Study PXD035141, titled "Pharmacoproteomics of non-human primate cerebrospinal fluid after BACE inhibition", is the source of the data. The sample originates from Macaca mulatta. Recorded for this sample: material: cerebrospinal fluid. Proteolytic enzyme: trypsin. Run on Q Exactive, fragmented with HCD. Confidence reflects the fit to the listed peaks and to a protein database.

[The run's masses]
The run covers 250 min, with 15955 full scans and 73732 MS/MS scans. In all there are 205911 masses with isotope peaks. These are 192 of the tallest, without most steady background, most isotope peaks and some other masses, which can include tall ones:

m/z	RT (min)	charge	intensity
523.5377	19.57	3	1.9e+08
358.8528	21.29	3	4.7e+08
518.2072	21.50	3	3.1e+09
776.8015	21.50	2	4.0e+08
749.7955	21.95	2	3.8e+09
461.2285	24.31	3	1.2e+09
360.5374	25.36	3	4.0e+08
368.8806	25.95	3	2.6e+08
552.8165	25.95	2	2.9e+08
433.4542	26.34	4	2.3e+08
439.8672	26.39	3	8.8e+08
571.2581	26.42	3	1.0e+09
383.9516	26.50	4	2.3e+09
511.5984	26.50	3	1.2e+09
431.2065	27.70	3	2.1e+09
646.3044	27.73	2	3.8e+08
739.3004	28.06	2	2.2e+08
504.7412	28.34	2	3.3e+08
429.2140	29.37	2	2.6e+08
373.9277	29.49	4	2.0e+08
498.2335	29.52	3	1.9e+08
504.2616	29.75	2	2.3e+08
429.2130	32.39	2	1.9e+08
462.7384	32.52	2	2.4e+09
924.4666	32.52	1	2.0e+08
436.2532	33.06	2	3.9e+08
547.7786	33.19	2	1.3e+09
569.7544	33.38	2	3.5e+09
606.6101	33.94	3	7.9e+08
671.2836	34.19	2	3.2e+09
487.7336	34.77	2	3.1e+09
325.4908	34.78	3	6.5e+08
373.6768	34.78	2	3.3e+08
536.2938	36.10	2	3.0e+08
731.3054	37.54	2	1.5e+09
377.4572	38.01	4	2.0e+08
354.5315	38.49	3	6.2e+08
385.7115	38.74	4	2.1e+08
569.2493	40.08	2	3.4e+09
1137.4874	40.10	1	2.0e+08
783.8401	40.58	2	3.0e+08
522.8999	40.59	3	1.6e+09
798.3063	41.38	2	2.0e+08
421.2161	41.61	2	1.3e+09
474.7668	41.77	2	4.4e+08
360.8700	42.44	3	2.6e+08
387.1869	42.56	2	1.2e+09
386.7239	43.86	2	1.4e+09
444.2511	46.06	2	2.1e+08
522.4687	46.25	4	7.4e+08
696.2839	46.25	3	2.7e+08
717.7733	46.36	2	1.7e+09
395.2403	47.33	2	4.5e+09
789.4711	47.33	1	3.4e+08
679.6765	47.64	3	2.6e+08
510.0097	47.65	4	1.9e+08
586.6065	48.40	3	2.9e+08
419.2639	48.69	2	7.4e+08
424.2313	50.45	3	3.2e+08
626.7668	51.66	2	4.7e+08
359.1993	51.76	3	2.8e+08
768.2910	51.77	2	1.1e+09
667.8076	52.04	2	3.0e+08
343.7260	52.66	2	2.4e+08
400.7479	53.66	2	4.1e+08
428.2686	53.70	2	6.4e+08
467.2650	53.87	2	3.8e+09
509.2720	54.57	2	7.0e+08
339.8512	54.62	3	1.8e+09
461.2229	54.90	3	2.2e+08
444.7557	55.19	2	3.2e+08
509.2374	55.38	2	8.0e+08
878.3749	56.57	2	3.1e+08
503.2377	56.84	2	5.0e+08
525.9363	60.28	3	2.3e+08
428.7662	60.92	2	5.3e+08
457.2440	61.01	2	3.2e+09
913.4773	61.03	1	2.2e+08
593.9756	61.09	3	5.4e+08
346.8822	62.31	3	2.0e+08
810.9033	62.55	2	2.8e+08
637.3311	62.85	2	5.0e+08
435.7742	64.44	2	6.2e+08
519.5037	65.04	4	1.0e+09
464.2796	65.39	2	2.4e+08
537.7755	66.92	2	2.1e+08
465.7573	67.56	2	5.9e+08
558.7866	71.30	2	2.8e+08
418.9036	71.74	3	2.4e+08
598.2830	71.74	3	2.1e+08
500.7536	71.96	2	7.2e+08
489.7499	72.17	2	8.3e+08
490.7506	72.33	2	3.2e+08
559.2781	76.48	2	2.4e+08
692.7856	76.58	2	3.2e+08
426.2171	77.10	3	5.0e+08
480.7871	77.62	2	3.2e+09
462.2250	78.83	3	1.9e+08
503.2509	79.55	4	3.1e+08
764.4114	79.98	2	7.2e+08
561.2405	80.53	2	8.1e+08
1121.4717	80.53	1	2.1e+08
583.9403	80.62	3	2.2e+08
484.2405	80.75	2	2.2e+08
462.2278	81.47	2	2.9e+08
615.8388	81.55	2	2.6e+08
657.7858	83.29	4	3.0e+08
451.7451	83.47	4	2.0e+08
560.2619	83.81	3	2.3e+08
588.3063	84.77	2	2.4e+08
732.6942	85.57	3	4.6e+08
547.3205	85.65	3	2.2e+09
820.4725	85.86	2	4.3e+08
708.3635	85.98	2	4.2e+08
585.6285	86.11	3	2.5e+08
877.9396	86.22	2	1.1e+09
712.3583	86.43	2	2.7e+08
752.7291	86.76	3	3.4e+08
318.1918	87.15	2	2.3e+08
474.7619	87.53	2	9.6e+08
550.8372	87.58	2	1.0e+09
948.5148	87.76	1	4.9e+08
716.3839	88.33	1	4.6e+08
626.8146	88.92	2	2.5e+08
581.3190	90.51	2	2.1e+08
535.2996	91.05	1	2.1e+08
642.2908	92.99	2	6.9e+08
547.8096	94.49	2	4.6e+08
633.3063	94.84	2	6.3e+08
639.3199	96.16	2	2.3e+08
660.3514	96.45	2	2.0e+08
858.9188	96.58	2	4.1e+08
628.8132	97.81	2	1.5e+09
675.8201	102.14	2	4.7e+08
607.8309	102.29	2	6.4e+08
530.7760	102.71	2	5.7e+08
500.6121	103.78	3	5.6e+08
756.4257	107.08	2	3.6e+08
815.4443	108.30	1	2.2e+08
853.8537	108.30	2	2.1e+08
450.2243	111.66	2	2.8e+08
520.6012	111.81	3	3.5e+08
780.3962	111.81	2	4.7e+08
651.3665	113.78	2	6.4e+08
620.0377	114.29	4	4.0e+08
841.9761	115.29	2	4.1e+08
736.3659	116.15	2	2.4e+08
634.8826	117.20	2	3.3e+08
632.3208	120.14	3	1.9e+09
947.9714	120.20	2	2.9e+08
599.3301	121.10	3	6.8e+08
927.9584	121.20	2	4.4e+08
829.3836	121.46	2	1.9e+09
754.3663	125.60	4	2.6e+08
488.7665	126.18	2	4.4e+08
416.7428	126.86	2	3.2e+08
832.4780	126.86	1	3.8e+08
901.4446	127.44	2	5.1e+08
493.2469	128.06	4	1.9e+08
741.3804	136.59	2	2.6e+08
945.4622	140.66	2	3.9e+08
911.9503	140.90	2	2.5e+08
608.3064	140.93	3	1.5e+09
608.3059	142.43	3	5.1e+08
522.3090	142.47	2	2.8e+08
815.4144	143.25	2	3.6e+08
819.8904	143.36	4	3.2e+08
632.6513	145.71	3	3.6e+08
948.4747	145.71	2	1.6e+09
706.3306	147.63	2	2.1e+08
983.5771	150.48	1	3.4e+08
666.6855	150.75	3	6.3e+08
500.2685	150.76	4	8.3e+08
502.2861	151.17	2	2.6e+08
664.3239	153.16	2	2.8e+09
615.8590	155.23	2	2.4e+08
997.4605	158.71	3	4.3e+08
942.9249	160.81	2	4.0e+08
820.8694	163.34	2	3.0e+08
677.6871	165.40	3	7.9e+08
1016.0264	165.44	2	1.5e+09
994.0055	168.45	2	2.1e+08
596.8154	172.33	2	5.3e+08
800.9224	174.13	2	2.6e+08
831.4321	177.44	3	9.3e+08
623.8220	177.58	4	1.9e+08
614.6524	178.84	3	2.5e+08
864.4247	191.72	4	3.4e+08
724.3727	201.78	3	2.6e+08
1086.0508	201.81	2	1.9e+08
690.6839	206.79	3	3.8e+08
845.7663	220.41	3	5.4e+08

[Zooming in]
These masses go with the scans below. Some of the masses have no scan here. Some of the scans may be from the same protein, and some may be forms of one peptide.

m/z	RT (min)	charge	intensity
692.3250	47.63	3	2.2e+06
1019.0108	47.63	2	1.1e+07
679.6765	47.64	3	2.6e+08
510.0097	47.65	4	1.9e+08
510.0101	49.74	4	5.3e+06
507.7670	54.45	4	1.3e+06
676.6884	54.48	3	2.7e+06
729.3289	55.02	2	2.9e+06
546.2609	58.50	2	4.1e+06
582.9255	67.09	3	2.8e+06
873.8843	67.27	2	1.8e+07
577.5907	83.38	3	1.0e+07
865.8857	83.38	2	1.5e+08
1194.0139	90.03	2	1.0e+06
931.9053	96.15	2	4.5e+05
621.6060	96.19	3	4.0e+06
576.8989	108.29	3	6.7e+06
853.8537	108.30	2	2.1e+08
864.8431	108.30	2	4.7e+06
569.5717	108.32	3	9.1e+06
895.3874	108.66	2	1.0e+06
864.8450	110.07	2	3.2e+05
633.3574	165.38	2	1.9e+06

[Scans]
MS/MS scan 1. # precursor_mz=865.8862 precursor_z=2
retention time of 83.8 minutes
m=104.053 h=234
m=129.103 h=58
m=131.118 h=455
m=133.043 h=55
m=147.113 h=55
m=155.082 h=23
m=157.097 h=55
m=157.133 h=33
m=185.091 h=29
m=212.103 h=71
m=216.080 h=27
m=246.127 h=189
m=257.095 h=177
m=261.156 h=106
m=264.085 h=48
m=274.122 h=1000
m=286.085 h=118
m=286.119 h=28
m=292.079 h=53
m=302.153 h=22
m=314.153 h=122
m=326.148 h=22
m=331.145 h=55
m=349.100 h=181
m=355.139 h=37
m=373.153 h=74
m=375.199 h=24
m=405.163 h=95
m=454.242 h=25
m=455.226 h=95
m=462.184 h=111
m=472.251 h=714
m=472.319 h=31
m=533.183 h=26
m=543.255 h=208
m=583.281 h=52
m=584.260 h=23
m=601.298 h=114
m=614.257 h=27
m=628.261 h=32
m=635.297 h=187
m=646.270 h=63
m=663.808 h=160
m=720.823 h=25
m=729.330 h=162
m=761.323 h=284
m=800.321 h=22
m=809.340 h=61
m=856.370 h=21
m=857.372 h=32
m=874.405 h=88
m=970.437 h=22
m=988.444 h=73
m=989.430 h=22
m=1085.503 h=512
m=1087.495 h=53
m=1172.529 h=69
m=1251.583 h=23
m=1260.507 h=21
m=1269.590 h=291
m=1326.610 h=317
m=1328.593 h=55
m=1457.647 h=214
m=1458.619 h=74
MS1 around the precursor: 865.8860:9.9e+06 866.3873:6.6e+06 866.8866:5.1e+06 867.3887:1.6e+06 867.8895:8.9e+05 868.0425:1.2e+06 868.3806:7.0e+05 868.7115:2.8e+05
Peptide: LC[Carbamidomethyl]MGPSPNLC[Carbamidomethyl]EPNNK [0.99]
Annotated peaks: 147.113 y1+ | 261.156 y2+ | 375.199 y3+ | 472.251 y4+ | 601.298 y5+ | 761.323 y6+ | 874.405 y7+ | 988.444 y8+ | 1085.503 y9+ | 543.255 y9++ | 1172.529 y10+ | 1269.590 y11+ | 635.297 y11++ | 1326.610 y12+ | 663.808 y12++ | 1457.647 y13+ | 729.330 y13++ | 809.340 y14++ | 274.122 b2+ | 405.163 b3+ | 462.184 b4+ | 646.270 b6+ | 857.372 b8+ | 129.103 y1-H2O+ | 454.242 y4-H2O+ | 455.226 y4-NH3+ | 583.281 y5-H2O+ | 1251.583 y11-H2O+ | 628.261 b6-H2O+ | 246.127 a2+ | 155.082 internal GP | 157.097 internal PS-CO | 185.091 internal PS | 212.103 internal PN | 264.085 internal C[Carbamidomethyl]M-CO | 292.079 internal C[Carbamidomethyl]M | 326.148 internal PNN | 349.100 internal C[Carbamidomethyl]MG | 373.153 internal MGPS | 614.257 internal PNLC[Carbamidomethyl]E | 104.053 M immonium | 133.043 C(cam) immonium

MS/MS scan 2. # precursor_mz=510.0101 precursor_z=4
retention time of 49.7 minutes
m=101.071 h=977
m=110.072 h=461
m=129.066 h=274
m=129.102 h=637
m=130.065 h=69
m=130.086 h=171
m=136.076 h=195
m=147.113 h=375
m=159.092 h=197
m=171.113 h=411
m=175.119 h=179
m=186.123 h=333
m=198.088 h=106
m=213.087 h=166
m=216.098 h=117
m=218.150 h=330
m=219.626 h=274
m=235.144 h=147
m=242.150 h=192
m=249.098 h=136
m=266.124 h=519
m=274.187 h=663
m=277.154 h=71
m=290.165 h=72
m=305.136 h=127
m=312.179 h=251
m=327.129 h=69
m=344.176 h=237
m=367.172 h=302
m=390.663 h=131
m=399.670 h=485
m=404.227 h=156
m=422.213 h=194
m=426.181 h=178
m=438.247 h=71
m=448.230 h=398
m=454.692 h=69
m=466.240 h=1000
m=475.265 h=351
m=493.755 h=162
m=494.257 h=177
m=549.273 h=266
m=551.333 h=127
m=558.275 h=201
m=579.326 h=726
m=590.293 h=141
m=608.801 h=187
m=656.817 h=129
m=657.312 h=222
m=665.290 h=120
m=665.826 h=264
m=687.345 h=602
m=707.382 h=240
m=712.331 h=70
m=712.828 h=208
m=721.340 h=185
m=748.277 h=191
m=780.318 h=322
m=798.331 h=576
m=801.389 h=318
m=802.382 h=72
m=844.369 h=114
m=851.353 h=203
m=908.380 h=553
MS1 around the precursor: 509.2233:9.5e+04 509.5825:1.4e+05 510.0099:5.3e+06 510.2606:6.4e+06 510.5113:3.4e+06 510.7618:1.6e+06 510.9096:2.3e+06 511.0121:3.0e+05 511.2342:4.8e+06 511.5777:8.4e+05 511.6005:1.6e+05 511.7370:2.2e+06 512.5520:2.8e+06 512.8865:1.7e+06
Peptide: HQTVLQNTEGKNPDAWAK [0.99]
Annotated peaks: 147.113 y1+ | 218.150 y2+ | 404.227 y3+ | 475.265 y4+ | 590.293 y5+ | 687.345 y6+ | 344.176 y6++ | 801.389 y7+ | 493.755 y9++ | 558.275 y10++ | 608.801 y11++ | 665.826 y12++ | 266.124 b2+ | 367.172 b3+ | 466.240 b4+ | 579.326 b5+ | 290.165 b5++ | 707.382 b6+ | 129.102 y1-H2O+ | 130.086 y1-NH3+ | 549.273 y10-H2O++ | 656.817 y12-H2O++ | 657.312 y12-NH3++ | 721.340 y13-NH3++ | 249.098 b2-NH3+ | 448.230 b4-H2O+ | 438.247 a4+ | 551.333 a5+ | 186.123 internal GK | 198.088 internal NT-H2O | 213.087 internal PD | 216.098 internal NT | 242.150 internal LQ | 327.129 internal NPD | 101.071 Q immonium | 110.072 H immonium | 159.092 W immonium | 494.257 y9++ M+1

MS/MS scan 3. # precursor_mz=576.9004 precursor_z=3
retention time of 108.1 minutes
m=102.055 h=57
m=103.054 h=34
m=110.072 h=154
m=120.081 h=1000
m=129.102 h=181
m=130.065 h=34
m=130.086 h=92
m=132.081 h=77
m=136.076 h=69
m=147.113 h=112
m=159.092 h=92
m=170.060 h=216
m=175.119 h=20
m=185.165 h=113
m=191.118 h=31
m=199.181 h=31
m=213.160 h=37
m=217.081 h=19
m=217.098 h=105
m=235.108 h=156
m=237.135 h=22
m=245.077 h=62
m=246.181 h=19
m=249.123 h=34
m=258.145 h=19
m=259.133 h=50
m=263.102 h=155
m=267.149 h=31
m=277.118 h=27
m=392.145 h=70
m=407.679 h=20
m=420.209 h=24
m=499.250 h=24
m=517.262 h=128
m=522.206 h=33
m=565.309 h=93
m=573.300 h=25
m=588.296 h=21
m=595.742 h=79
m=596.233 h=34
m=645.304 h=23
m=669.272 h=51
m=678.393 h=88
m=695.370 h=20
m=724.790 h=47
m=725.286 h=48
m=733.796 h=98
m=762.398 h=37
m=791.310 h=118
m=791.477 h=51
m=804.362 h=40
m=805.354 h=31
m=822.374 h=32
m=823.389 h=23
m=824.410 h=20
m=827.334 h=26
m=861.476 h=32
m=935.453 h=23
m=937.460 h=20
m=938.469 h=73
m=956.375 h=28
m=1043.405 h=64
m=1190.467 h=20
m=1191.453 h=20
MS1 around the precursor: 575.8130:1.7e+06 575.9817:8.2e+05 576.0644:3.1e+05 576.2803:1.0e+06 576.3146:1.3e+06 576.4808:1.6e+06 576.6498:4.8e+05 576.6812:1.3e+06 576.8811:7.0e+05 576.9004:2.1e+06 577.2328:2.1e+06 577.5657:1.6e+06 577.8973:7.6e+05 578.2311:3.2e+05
Peptide: FDEFFSEGC[Carbamidomethyl]APGSEK + a sodium ion in place of a proton (+21.982 Da) (site open) [0.90]
Annotated peaks: 147.113 y1+ | 420.209 y4+ | 517.262 y5+ | 259.133 y5++ | 588.296 y6+ | 805.354 y8+ | 956.375 y9+ | 1043.405 y10+ | 522.206 y10++ | 1190.467 y11+ | 595.742 y11++ | 669.272 y12++ | 733.796 y13++ | 791.310 y14++ | 263.102 b2+ | 392.145 b3+ | 129.102 y1-H2O+ | 130.086 y1-NH3+ | 258.145 y2-H2O+ | 499.250 y5-H2O+ | 724.790 y13-H2O++ | 725.286 y13-NH3++ | 235.108 a2+ | 217.081 internal SE | 245.077 internal DE | 249.123 internal EF-CO | 277.118 internal EF | 102.055 E immonium | 120.081 F immonium

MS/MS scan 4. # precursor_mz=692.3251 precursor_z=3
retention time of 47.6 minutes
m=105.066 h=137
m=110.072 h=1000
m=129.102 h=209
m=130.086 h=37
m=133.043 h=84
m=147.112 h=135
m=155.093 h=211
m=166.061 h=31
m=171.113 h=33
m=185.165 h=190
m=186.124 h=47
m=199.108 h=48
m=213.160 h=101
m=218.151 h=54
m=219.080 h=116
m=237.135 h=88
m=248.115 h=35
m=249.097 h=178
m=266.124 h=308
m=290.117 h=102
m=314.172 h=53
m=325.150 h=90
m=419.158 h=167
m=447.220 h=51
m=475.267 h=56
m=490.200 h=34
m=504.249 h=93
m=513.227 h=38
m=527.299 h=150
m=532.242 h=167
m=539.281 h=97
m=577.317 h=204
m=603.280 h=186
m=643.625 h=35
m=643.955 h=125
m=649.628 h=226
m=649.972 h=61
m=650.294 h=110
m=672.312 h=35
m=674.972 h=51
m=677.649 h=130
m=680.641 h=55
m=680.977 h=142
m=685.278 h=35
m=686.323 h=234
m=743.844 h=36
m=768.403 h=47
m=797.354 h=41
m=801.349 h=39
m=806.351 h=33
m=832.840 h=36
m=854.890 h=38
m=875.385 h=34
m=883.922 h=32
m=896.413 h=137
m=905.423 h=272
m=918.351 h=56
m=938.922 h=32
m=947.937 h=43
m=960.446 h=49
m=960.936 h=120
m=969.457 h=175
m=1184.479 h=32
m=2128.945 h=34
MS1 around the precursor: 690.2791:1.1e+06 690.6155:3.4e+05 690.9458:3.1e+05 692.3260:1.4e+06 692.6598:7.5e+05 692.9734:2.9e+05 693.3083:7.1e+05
Peptide: HQTVLQNTEGKNPDAWAK with a calcium ion in place of two protons (+37.947 Da) (unlocalised) [0.40]
Annotated peaks: 147.112 y1+ | 218.151 y2+ | 475.267 y4+ | 854.890 y15++ | 905.423 y16++ | 969.457 y17++ | 266.124 b2+ | 129.102 y1-H2O+ | 130.086 y1-NH3+ | 896.413 y16-H2O++ | 960.446 y17-H2O++ | 960.936 y17-NH3++ | 248.115 b2-H2O+ | 249.097 b2-NH3+ | 686.323 precursor-H2O+++ | 185.165 internal VL-CO | 186.124 internal GK | 213.160 internal VL | 110.072 H immonium

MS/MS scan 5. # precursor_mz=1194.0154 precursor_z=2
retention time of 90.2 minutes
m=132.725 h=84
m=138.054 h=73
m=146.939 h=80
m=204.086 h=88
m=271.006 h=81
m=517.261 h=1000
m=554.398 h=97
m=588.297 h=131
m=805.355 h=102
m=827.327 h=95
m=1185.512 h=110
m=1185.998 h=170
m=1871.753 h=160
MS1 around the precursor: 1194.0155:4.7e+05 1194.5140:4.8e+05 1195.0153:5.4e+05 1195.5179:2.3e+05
Against scan 3, this peptide measures about 658.34 Da heavier. The peaks in common include that scan's y5+, y6+ and y8+.
Peptide: INHC[Carbamidomethyl]RFDEFFSEGC[Carbamidomethyl]APGSEK [0.60]
Annotated peaks: 517.261 y5+ | 588.297 y6+ | 805.355 y8+ | 1185.512 precursor-NH3++

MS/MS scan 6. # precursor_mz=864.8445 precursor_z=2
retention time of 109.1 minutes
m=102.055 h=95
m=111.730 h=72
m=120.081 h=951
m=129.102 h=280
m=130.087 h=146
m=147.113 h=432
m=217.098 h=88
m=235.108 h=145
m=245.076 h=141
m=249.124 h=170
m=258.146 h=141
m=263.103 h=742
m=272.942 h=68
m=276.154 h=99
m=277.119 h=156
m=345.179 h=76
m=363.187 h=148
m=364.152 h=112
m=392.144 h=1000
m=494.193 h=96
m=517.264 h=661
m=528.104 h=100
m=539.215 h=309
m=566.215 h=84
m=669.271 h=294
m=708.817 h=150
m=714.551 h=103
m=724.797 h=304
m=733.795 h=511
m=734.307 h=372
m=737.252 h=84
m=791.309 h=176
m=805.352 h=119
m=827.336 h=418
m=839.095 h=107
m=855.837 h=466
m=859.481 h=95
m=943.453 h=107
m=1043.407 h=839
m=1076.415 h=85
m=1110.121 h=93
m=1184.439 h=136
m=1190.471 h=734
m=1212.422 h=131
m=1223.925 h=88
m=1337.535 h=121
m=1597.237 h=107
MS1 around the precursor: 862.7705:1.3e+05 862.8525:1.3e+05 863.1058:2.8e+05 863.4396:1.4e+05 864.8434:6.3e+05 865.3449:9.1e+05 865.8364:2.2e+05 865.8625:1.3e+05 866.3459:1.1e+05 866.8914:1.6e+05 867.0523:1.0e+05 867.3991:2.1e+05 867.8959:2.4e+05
The same neutral mass as scan 3, at another charge. Shared peaks include scan 3's y1+, y5+, y8+, y10+, y11+, y12++, y13++ and y14++.
Peptide: FDEFFSEGC[Carbamidomethyl]APGSEK plus a sodium ion in place of a proton (+21.982 Da), site not determined [0.90]
Annotated peaks: 147.113 y1+ | 276.154 y2+ | 363.187 y3+ | 517.264 y5+ | 805.352 y8+ | 1043.407 y10+ | 1190.471 y11+ | 1337.535 y12+ | 669.271 y12++ | 733.795 y13++ | 791.309 y14++ | 263.103 b2+ | 392.144 b3+ | 539.215 b4+ | 1212.422 b10+ | 129.102 y1-H2O+ | 130.087 y1-NH3+ | 258.146 y2-H2O+ | 345.179 y3-H2O+ | 724.797 y13-H2O++ | 235.108 a2+ | 364.152 a3+ | 855.837 precursor-H2O++ | 245.076 internal DE | 249.124 internal EF-CO | 277.119 internal EF | 102.055 E immonium | 120.081 F immonium

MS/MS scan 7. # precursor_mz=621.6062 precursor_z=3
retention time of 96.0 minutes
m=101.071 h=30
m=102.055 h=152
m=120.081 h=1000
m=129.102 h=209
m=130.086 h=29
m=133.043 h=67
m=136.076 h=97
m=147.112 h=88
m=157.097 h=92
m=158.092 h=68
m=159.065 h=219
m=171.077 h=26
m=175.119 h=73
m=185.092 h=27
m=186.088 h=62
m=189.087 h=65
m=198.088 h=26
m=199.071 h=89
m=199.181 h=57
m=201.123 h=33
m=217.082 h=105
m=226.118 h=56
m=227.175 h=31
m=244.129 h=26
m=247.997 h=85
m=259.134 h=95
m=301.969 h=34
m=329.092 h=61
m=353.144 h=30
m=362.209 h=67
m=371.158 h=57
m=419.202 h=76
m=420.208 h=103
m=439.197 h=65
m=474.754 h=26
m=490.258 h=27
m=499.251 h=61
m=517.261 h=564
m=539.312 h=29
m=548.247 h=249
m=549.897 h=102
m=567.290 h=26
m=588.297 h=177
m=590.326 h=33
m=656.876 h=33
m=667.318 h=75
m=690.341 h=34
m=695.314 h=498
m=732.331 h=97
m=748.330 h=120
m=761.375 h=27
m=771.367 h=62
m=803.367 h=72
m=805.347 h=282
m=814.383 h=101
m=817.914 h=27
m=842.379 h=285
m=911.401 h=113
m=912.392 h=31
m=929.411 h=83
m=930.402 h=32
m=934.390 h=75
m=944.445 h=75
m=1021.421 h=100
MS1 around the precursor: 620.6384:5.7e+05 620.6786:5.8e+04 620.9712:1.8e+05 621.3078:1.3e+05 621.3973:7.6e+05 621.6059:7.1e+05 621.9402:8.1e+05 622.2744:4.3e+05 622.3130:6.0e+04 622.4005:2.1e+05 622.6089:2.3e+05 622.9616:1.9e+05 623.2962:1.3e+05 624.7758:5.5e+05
Against scan 3, this peptide measures about 134.12 Da heavier. Recurring here: that scan's y1+, y4+, y5+, y5++, y6+ and y8+.
Peptide: RFDEFFSEGC[Carbamidomethyl]APGSEK [0.99]
Annotated peaks: 147.112 y1+ | 420.208 y4+ | 517.261 y5+ | 259.134 y5++ | 588.297 y6+ | 748.330 y7+ | 805.347 y8+ | 934.390 y9+ | 1021.421 y10+ | 419.202 b3+ | 548.247 b4+ | 695.314 b5+ | 842.379 b6+ | 929.411 b7+ | 129.102 y1-H2O+ | 130.086 y1-NH3+ | 499.251 y5-H2O+ | 911.401 b7-H2O+ | 912.392 b7-NH3+ | 667.318 a5+ | 814.383 a6+ | 189.087 internal SE-CO | 199.071 internal SE-H2O | 217.082 internal SE | 226.118 internal APG | 371.158 internal PGSE | 102.055 E immonium | 120.081 F immonium | 133.043 C(cam) immonium

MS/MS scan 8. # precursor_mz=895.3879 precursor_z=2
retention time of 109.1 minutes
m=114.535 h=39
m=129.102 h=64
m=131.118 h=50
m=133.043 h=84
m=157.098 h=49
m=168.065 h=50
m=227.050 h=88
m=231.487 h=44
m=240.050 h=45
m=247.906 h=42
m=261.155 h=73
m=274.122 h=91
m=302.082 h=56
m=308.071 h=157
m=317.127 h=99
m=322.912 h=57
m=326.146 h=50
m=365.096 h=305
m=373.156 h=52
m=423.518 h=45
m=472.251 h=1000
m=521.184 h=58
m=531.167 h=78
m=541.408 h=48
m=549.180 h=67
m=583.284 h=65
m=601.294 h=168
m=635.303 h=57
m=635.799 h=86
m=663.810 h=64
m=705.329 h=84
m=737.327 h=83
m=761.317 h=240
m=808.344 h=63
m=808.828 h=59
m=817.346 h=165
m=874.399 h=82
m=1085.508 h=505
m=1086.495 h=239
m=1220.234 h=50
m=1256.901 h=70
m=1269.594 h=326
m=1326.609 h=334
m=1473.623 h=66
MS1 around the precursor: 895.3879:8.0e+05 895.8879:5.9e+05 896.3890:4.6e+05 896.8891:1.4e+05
Compared with scan 1, the neutral mass is about 59.00 Da heavier. The peaks in common include that scan's y5+, y6+, y7+, y9+, y11+, y11++, y12+ and y12++. Moved by the same mass: scan 1's b4+ to 521.184.
Peptide: [Carbamyl]-LC[Carbamidomethyl]M[Oxidation]GPSPNLC[Carbamidomethyl]EPNNK [0.80]
Annotated peaks: 261.155 y2+ | 472.251 y4+ | 601.294 y5+ | 761.317 y6+ | 874.399 y7+ | 1085.508 y9+ | 1269.594 y11+ | 635.303 y11++ | 1326.609 y12+ | 663.810 y12++ | 1473.623 y13+ | 737.327 y13++ | 817.346 y14++ | 157.098 b1+ | 317.127 b2+ | 521.184 b4+ | 583.284 y5-H2O+ | 705.329 y13-CH4SO++ | 808.344 y14-H2O++ | 808.828 y14-NH3++ | 129.102 a1+ | 274.122 internal LC[Carbamidomethyl] | 308.071 internal C[Carbamidomethyl]M[Oxidation] | 326.146 internal PNN | 365.096 internal C[Carbamidomethyl]M[Oxidation]G | 133.043 C(cam) immonium | 635.799 y11++ M+1

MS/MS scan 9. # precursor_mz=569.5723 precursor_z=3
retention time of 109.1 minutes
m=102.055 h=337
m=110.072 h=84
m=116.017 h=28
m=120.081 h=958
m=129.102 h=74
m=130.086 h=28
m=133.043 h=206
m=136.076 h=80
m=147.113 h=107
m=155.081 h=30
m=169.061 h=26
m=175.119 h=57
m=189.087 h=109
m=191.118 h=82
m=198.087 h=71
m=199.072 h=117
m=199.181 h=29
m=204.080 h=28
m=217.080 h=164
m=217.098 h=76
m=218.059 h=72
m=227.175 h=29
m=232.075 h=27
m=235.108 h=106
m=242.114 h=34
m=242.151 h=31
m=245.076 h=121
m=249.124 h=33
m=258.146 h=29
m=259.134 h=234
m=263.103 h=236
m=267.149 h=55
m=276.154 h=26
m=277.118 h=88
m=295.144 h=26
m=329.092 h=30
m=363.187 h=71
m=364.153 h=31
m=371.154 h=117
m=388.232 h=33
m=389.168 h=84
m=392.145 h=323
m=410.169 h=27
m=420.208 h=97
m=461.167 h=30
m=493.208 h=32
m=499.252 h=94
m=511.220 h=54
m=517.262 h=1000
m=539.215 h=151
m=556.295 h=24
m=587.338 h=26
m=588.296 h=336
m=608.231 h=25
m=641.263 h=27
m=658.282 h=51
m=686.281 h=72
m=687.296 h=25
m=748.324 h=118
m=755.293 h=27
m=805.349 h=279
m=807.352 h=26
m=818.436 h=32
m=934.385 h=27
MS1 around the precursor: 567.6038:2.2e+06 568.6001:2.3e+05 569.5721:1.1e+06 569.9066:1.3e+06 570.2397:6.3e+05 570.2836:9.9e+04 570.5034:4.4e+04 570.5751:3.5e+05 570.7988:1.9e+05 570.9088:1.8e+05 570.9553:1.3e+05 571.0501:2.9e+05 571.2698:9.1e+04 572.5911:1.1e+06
Against scan 6, the neutral mass is about 21.98 Da lighter. Shared peaks include that scan's b2+, b3+, b4+, y1+, y2+, y3+, y5+ and y8+. Shifted by that mass, divided by the ion's charge: that scan's y12++ to 658.282.
Peptide: FDEFFSEGC[Carbamidomethyl]APGSEK [0.99]
Annotated peaks: 147.113 y1+ | 276.154 y2+ | 363.187 y3+ | 420.208 y4+ | 517.262 y5+ | 259.134 y5++ | 588.296 y6+ | 748.324 y7+ | 805.349 y8+ | 934.385 y9+ | 511.220 y10++ | 658.282 y12++ | 263.103 b2+ | 392.145 b3+ | 539.215 b4+ | 686.281 b5+ | 129.102 y1-H2O+ | 130.086 y1-NH3+ | 258.146 y2-H2O+ | 499.252 y5-H2O+ | 755.293 b6-H2O+ | 235.108 a2+ | 364.153 a3+ | 155.081 internal PG | 189.087 internal SE-CO | 199.072 internal SE-H2O | 204.080 internal C[Carbamidomethyl]A-CO | 217.080 internal SE | 218.059 internal GC[Carbamidomethyl] | 232.075 internal C[Carbamidomethyl]A | 242.114 internal PGS | 245.076 internal DE | 249.124 internal EF-CO | 267.149 internal FF-CO | 277.118 internal EF | 295.144 internal FF | 371.154 internal PGSE | 102.055 E immonium | 120.081 F immonium | 133.043 C(cam) immonium

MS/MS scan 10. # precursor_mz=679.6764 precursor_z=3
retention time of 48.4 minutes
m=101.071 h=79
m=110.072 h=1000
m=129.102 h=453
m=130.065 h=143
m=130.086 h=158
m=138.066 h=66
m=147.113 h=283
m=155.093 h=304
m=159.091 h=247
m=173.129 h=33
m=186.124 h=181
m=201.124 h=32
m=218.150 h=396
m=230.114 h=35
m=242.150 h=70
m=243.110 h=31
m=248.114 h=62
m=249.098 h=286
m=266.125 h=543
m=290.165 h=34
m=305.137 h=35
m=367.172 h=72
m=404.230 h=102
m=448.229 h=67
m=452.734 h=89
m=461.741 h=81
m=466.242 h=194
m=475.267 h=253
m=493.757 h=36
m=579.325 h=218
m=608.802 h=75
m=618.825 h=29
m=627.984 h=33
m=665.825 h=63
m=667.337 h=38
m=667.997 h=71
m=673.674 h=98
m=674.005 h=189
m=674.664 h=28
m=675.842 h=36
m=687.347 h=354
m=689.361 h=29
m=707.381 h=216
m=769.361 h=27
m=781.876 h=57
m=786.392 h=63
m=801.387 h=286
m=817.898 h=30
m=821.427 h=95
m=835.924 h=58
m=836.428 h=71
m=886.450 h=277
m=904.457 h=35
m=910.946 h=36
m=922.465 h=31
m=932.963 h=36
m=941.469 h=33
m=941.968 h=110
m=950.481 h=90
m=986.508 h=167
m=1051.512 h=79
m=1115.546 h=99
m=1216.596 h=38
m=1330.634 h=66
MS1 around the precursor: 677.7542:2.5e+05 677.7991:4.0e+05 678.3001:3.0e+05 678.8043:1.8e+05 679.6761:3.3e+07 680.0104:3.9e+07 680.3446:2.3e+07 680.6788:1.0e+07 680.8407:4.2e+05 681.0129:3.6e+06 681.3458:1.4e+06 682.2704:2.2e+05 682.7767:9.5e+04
Same neutral mass as scan 2, at another charge. The peaks in common include that scan's y2+, y3+, y4+, y6+, y7+, y9++, y11++ and y12++.
Peptide: HQTVLQNTEGKNPDAWAK [0.99]
Annotated peaks: 147.113 y1+ | 218.150 y2+ | 404.230 y3+ | 475.267 y4+ | 687.347 y6+ | 801.387 y7+ | 986.508 y9+ | 493.757 y9++ | 1115.546 y10+ | 1216.596 y11+ | 608.802 y11++ | 1330.634 y12+ | 665.825 y12++ | 786.392 y14++ | 835.924 y15++ | 886.450 y16++ | 950.481 y17++ | 266.125 b2+ | 367.172 b3+ | 466.242 b4+ | 579.325 b5+ | 290.165 b5++ | 707.381 b6+ | 821.427 b7+ | 922.465 b8+ | 461.741 b8++ | 1051.512 b9+ | 618.825 b11++ | 675.842 b12++ | 781.876 b14++ | 129.102 y1-H2O+ | 130.086 y1-NH3+ | 201.124 y2-NH3+ | 941.469 y17-H2O++ | 941.968 y17-NH3++ | 248.114 b2-H2O+ | 249.098 b2-NH3+ | 448.229 b4-H2O+ | 904.457 b8-H2O+ | 452.734 b8-H2O++ | 673.674 precursor-H2O+++ | 674.005 precursor-NH3+++ | 186.124 internal GK | 230.114 internal QT | 242.150 internal LQ | 243.110 internal QN | 101.071 Q immonium | 110.072 H immonium | 159.091 W immonium | 836.428 y15++ M+1

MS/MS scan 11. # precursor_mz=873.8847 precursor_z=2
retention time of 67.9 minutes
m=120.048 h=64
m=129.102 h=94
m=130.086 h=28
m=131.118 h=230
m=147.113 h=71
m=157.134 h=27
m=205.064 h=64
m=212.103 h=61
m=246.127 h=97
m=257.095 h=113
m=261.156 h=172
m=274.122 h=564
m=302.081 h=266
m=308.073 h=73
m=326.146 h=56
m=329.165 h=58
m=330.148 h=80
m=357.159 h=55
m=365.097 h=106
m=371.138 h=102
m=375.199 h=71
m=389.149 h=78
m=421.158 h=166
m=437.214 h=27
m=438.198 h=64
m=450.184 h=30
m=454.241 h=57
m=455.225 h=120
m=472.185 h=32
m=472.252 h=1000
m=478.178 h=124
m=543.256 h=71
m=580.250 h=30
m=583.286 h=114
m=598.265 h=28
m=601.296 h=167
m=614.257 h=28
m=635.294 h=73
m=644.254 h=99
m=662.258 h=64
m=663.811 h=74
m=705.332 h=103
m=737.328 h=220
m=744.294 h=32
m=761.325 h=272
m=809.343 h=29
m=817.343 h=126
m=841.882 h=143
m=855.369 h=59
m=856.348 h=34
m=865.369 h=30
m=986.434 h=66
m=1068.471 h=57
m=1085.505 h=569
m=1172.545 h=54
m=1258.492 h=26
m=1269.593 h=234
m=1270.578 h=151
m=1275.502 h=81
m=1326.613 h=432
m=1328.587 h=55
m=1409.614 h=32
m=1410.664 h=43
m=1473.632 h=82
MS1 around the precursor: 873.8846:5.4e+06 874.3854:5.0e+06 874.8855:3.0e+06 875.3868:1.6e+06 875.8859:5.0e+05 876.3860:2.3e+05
Relative to scan 1, the neutral mass is about 16.00 Da heavier. The peaks in common include that scan's y6+, y9+, y9++, y10+, y11+, y11++, y12+ and y12++. Shifted by that mass, divided by the ion's charge: scan 1's b3+ to 421.158, b4+ to 478.178, b6+ to 662.258, y13+ to 1473.632, y13++ to 737.328.
Peptide: LC[Carbamidomethyl]M[Oxidation]GPSPNLC[Carbamidomethyl]EPNNK [0.99]
Annotated peaks: 147.113 y1+ | 261.156 y2+ | 375.199 y3+ | 472.252 y4+ | 601.296 y5+ | 761.325 y6+ | 1085.505 y9+ | 543.256 y9++ | 1172.545 y10+ | 1269.593 y11+ | 635.294 y11++ | 1326.613 y12+ | 663.811 y12++ | 1473.632 y13+ | 737.328 y13++ | 817.343 y14++ | 274.122 b2+ | 421.158 b3+ | 478.178 b4+ | 662.258 b6+ | 986.434 b9+ | 129.102 y1-H2O+ | 130.086 y1-NH3+ | 454.241 y4-H2O+ | 455.225 y4-NH3+ | 583.286 y5-H2O+ | 744.294 y6-NH3+ | 1068.471 y9-NH3+ | 705.332 y13-CH4SO++ | 357.159 b3-CH4SO+ | 598.265 b6-CH4SO+ | 644.254 b6-H2O+ | 1258.492 b11-NH3+ | 246.127 a2+ | 450.184 a4+ | 841.882 precursor-CH4SO++ | 865.369 precursor-NH3++ | 205.064 internal M[Oxidation]G | 212.103 internal PN | 308.073 internal C[Carbamidomethyl]M[Oxidation] | 326.146 internal PNN | 365.097 internal C[Carbamidomethyl]M[Oxidation]G | 389.149 internal M[Oxidation]GPS | 614.257 internal PNLC[Carbamidomethyl]E

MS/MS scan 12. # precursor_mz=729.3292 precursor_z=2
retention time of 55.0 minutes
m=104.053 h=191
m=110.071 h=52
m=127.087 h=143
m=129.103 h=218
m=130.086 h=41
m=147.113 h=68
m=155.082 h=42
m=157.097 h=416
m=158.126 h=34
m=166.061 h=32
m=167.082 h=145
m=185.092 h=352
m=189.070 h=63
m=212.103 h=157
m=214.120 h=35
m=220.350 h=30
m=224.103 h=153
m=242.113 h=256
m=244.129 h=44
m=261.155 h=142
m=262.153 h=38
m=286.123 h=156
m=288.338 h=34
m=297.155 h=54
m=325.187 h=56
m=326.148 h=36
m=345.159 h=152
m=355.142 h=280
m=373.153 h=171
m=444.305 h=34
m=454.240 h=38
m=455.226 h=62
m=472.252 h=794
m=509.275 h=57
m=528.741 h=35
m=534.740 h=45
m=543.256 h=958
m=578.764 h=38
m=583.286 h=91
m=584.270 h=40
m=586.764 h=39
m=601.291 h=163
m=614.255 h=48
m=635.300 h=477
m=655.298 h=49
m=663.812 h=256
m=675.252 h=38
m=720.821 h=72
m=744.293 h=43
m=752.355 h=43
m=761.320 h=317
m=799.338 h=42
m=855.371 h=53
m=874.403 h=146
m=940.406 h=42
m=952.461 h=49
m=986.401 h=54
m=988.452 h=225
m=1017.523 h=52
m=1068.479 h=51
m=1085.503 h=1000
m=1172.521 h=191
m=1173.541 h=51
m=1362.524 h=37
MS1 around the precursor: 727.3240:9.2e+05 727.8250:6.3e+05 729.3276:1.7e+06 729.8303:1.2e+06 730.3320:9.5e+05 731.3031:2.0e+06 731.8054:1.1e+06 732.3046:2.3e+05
Against scan 1, the neutral mass is about 273.11 Da lighter. Shared peaks include scan 1's y6+, y7+, y8+, y9+, y9++, y10+, y11++ and y12++. Moved by the same mass: scan 1's b4+ to 189.070 (b2+ here), b6+ to 373.153 (b4+ here).
Peptide: MGPSPNLC[Carbamidomethyl]EPNNK [0.99]
Annotated peaks: 147.113 y1+ | 261.155 y2+ | 472.252 y4+ | 601.291 y5+ | 761.320 y6+ | 874.403 y7+ | 988.452 y8+ | 1085.503 y9+ | 543.256 y9++ | 1172.521 y10+ | 586.764 y10++ | 635.300 y11++ | 663.812 y12++ | 189.070 b2+ | 286.123 b3+ | 373.153 b4+ | 986.401 b9+ | 129.103 y1-H2O+ | 130.086 y1-NH3+ | 244.129 y2-NH3+ | 454.240 y4-H2O+ | 455.226 y4-NH3+ | 583.286 y5-H2O+ | 584.270 y5-NH3+ | 744.293 y6-NH3+ | 1068.479 y9-NH3+ | 534.740 y9-NH3++ | 655.298 y12-NH3++ | 355.142 b4-H2O+ | 345.159 a4+ | 720.821 precursor-NH3++ | 127.087 internal GP-CO | 155.082 internal GP | 157.097 internal PS-CO | 167.082 internal PS-H2O | 185.092 internal PS | 212.103 internal PN | 224.103 internal GPS-H2O | 242.113 internal GPS | 325.187 internal PNL | 326.148 internal PNN | 509.275 internal PSPNL | 614.255 internal PNLC[Carbamidomethyl]E | 104.053 M immonium

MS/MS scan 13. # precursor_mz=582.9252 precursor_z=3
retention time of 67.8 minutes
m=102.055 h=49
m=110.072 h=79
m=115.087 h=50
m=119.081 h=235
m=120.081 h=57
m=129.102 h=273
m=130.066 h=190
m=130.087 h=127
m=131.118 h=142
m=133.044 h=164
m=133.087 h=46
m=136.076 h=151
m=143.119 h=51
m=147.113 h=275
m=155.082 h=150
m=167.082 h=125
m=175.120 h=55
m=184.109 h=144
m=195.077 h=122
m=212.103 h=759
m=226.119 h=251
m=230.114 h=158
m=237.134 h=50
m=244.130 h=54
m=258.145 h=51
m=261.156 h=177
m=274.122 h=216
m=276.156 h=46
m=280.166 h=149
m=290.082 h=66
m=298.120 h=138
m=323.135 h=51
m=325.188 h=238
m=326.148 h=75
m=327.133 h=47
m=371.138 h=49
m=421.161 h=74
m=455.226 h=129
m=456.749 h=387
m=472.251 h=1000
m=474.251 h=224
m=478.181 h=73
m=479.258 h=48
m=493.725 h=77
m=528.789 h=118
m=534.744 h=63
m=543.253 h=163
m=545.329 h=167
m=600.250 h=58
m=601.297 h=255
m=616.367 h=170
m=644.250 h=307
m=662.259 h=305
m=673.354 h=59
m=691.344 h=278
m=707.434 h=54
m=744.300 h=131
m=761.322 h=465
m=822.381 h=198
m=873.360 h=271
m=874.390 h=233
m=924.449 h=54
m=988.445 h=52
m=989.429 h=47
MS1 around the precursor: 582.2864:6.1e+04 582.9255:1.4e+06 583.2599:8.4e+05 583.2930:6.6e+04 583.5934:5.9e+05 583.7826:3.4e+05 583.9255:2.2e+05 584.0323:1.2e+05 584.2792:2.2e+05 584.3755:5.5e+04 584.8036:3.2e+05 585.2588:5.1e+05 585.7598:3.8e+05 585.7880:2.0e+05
The same neutral mass as scan 11, in a different charge state and at about the same time. Recurring here: scan 11's b4+, b6+, y1+, y2+, y4+, y5+, y6+ and y9++.
Peptide: LC[Carbamidomethyl]M[Oxidation]GPSPNLC[Carbamidomethyl]EPNNK [0.99]
Annotated peaks: 147.113 y1+ | 261.156 y2+ | 472.251 y4+ | 601.297 y5+ | 761.322 y6+ | 988.445 y8+ | 543.253 y9++ | 274.122 b2+ | 421.161 b3+ | 478.181 b4+ | 662.259 b6+ | 873.360 b8+ | 129.102 y1-H2O+ | 130.087 y1-NH3+ | 244.130 y2-NH3+ | 455.226 y4-NH3+ | 744.300 y6-NH3+ | 534.744 y9-NH3++ | 644.250 b6-H2O+ | 325.188 internal PNL | 326.148 internal PNN | 102.055 E immonium | 133.044 C(cam) immonium

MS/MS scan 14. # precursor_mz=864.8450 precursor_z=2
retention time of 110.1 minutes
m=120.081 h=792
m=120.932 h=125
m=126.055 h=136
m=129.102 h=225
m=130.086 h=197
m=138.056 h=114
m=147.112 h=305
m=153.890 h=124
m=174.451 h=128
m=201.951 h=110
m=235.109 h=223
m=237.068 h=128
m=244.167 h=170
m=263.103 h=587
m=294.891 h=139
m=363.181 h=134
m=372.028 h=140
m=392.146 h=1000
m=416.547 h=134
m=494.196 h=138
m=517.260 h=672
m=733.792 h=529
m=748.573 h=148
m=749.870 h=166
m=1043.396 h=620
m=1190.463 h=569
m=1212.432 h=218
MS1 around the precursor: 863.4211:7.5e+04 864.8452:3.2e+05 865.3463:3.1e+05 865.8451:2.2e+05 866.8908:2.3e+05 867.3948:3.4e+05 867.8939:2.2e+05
The same precursor as scan 6. The peaks in common include scan 6's b3+, b10+, y1+, y3+, y5+, y10+, y11+ and y13++.
Peptide: FDEFFSEGC[Carbamidomethyl]APGSEK + a sodium ion in place of a proton (+21.982 Da) (site open) [0.90]
Annotated peaks: 147.112 y1+ | 363.181 y3+ | 517.260 y5+ | 1043.396 y10+ | 1190.463 y11+ | 733.792 y13++ | 263.103 b2+ | 392.146 b3+ | 1212.432 b10+ | 129.102 y1-H2O+ | 130.086 y1-NH3+ | 235.109 a2+ | 120.081 F immonium

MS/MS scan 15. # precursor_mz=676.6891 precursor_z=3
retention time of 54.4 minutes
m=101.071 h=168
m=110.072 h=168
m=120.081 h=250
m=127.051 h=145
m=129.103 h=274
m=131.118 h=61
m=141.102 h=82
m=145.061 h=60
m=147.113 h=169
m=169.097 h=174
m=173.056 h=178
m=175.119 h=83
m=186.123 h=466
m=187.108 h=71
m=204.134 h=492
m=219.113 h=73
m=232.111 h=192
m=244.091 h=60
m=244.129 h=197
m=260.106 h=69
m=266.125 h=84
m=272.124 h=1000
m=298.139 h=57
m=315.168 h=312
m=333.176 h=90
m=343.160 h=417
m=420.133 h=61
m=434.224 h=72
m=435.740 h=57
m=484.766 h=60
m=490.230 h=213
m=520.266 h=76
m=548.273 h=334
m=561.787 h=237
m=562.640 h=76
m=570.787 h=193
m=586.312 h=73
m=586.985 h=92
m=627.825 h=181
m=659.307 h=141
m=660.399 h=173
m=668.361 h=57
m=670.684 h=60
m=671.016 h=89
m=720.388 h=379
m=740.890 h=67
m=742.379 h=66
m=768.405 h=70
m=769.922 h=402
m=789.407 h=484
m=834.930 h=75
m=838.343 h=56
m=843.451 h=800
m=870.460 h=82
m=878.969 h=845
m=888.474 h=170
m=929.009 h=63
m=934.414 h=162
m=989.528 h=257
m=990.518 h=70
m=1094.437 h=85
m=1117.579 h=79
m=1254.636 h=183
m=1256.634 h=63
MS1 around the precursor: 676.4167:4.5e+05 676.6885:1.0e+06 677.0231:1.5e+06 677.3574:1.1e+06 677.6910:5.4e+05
Peptide: GDVAFVK[Carbamidomethyl]HQTVLQNTEGK [0.90]
Annotated peaks: 147.113 y1+ | 204.134 y2+ | 333.176 y3+ | 434.224 y4+ | 548.273 y5+ | 789.407 y7+ | 888.474 y8+ | 989.528 y9+ | 1117.579 y10+ | 1254.636 y11+ | 627.825 y11++ | 720.388 y12++ | 769.922 y13++ | 843.451 y14++ | 878.969 y15++ | 586.312 y15+++ | 173.056 b2+ | 272.124 b3+ | 343.160 b4+ | 490.230 b5+ | 520.266 b9++ | 570.787 b10++ | 740.890 b13++ | 129.103 y1-H2O+ | 186.123 y2-H2O+ | 187.108 y2-NH3+ | 315.168 y3-H2O+ | 266.125 y5-NH3++ | 659.307 y6-NH3+ | 870.460 y8-H2O+ | 435.740 y8-H2O++ | 834.930 y14-NH3++ | 561.787 b10-H2O++ | 668.361 b12-NH3++ | 145.061 a2+ | 244.129 a3+ | 670.684 precursor-H2O+++ | 671.016 precursor-NH3+++ | 219.113 internal AF | 101.071 Q immonium | 110.072 H immonium | 120.081 F immonium

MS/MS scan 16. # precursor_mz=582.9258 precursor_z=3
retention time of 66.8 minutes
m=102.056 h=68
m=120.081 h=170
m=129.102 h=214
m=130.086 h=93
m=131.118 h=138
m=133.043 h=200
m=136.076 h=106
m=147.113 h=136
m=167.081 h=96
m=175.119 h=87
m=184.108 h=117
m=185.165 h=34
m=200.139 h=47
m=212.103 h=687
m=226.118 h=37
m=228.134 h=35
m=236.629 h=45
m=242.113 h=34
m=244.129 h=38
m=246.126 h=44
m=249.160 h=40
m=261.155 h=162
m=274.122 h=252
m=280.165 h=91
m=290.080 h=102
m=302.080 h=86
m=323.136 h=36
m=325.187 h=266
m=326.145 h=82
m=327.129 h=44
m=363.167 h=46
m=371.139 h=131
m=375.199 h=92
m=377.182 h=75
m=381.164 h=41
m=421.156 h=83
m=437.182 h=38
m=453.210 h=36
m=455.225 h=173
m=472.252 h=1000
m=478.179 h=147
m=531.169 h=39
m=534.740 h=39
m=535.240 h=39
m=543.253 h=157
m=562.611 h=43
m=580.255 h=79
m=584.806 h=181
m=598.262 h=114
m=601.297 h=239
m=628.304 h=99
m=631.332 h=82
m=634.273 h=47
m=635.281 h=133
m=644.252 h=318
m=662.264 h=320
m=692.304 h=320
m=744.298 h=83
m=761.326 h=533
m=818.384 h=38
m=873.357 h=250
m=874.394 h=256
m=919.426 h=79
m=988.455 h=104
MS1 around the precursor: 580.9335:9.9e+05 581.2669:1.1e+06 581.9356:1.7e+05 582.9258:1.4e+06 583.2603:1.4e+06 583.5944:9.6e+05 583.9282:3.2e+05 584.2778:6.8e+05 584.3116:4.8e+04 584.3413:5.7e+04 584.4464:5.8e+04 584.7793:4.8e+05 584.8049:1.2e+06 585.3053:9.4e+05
The same neutral mass as scan 11, in a different charge state. The peaks in common include that scan's b6+, y1+, y2+, y3+, y4+, y5+, y6+ and y9++.
Peptide: LC[Carbamidomethyl]M[Oxidation]GPSPNLC[Carbamidomethyl]EPNNK [0.99]
Annotated peaks: 147.113 y1+ | 261.155 y2+ | 375.199 y3+ | 472.252 y4+ | 236.629 y4++ | 601.297 y5+ | 761.326 y6+ | 381.164 y6++ | 988.455 y8+ | 543.253 y9++ | 274.122 b2+ | 421.156 b3+ | 478.179 b4+ | 662.264 b6+ | 873.357 b8+ | 129.102 y1-H2O+ | 130.086 y1-NH3+ | 244.129 y2-NH3+ | 455.225 y4-NH3+ | 744.298 y6-NH3+ | 534.740 y9-NH3++ | 598.262 b6-CH4SO+ | 644.252 b6-H2O+ | 246.126 a2+ | 634.273 a6+ | 184.108 internal PN-CO | 200.139 internal NL-CO | 212.103 internal PN | 228.134 internal NL | 242.113 internal GPS | 290.080 internal C[Carbamidomethyl]E | 325.187 internal PNL | 326.145 internal PNN | 102.056 E immonium | 133.043 C(cam) immonium | 535.240 y9-NH3++ M+1

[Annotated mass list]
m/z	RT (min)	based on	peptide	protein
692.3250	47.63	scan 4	HQTVLQNTEGKNPDAWAK + a calcium ion in place of two protons (+37.947 Da) (site open) (only a guess)	Serotransferrin (F7DHR8), if the peptide is right
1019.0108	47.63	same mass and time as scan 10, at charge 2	HQTVLQNTEGKNPDAWAK	Serotransferrin (F7DHR8)
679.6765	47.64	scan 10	HQTVLQNTEGKNPDAWAK	Serotransferrin (F7DHR8)
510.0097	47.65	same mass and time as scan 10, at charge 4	HQTVLQNTEGKNPDAWAK	Serotransferrin (F7DHR8)
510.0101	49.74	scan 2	HQTVLQNTEGKNPDAWAK	Serotransferrin (F7DHR8)
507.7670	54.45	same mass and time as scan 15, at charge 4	GDVAFVK[Carbamidomethyl]HQTVLQNTEGK	Serotransferrin (F7DHR8)
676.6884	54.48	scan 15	GDVAFVK[Carbamidomethyl]HQTVLQNTEGK	Serotransferrin (F7DHR8)
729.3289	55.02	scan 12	MGPSPNLC[Carbamidomethyl]EPNNK	Serotransferrin (F7DHR8)
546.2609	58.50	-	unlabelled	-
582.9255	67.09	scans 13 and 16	LC[Carbamidomethyl]M[Oxidation]GPSPNLC[Carbamidomethyl]EPNNK	Serotransferrin (F7DHR8)
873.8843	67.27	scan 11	LC[Carbamidomethyl]M[Oxidation]GPSPNLC[Carbamidomethyl]EPNNK	Serotransferrin (F7DHR8)
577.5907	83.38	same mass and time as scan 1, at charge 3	LC[Carbamidomethyl]MGPSPNLC[Carbamidomethyl]EPNNK	Serotransferrin (F7DHR8)
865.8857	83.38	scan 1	LC[Carbamidomethyl]MGPSPNLC[Carbamidomethyl]EPNNK	Serotransferrin (F7DHR8)
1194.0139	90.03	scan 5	INHC[Carbamidomethyl]RFDEFFSEGC[Carbamidomethyl]APGSEK (uncertain)	Serotransferrin (F7DHR8), if the peptide is right
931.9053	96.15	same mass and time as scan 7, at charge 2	RFDEFFSEGC[Carbamidomethyl]APGSEK	Serotransferrin (F7DHR8)
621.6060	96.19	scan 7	RFDEFFSEGC[Carbamidomethyl]APGSEK	Serotransferrin (F7DHR8)
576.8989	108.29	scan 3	FDEFFSEGC[Carbamidomethyl]APGSEK + a sodium ion in place of a proton (+21.982 Da) (site open)	Serotransferrin (F7DHR8)
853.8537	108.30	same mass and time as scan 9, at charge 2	FDEFFSEGC[Carbamidomethyl]APGSEK	Serotransferrin (F7DHR8)
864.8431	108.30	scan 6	FDEFFSEGC[Carbamidomethyl]APGSEK with a sodium ion in place of a proton (+21.982 Da) (unlocalised)	Serotransferrin (F7DHR8)
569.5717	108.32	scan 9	FDEFFSEGC[Carbamidomethyl]APGSEK	Serotransferrin (F7DHR8)
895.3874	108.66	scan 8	[Carbamyl]-LC[Carbamidomethyl]M[Oxidation]GPSPNLC[Carbamidomethyl]EPNNK (uncertain)	Serotransferrin (F7DHR8), if the peptide is right
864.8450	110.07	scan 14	FDEFFSEGC[Carbamidomethyl]APGSEK plus a sodium ion in place of a proton (+21.982 Da), site not determined	Serotransferrin (F7DHR8)
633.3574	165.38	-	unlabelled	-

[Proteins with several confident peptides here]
- Scans 1, 2, 3, 6, 7, 9, 10, 11, 12, 13, 14, 15 and 16: 6 peptides of Serotransferrin (TF, F7DHR8). These scans cover residues 494-509, 516-530 and 547-571 of its 698 residues. Scans 4, 5 and 8 may belong here too.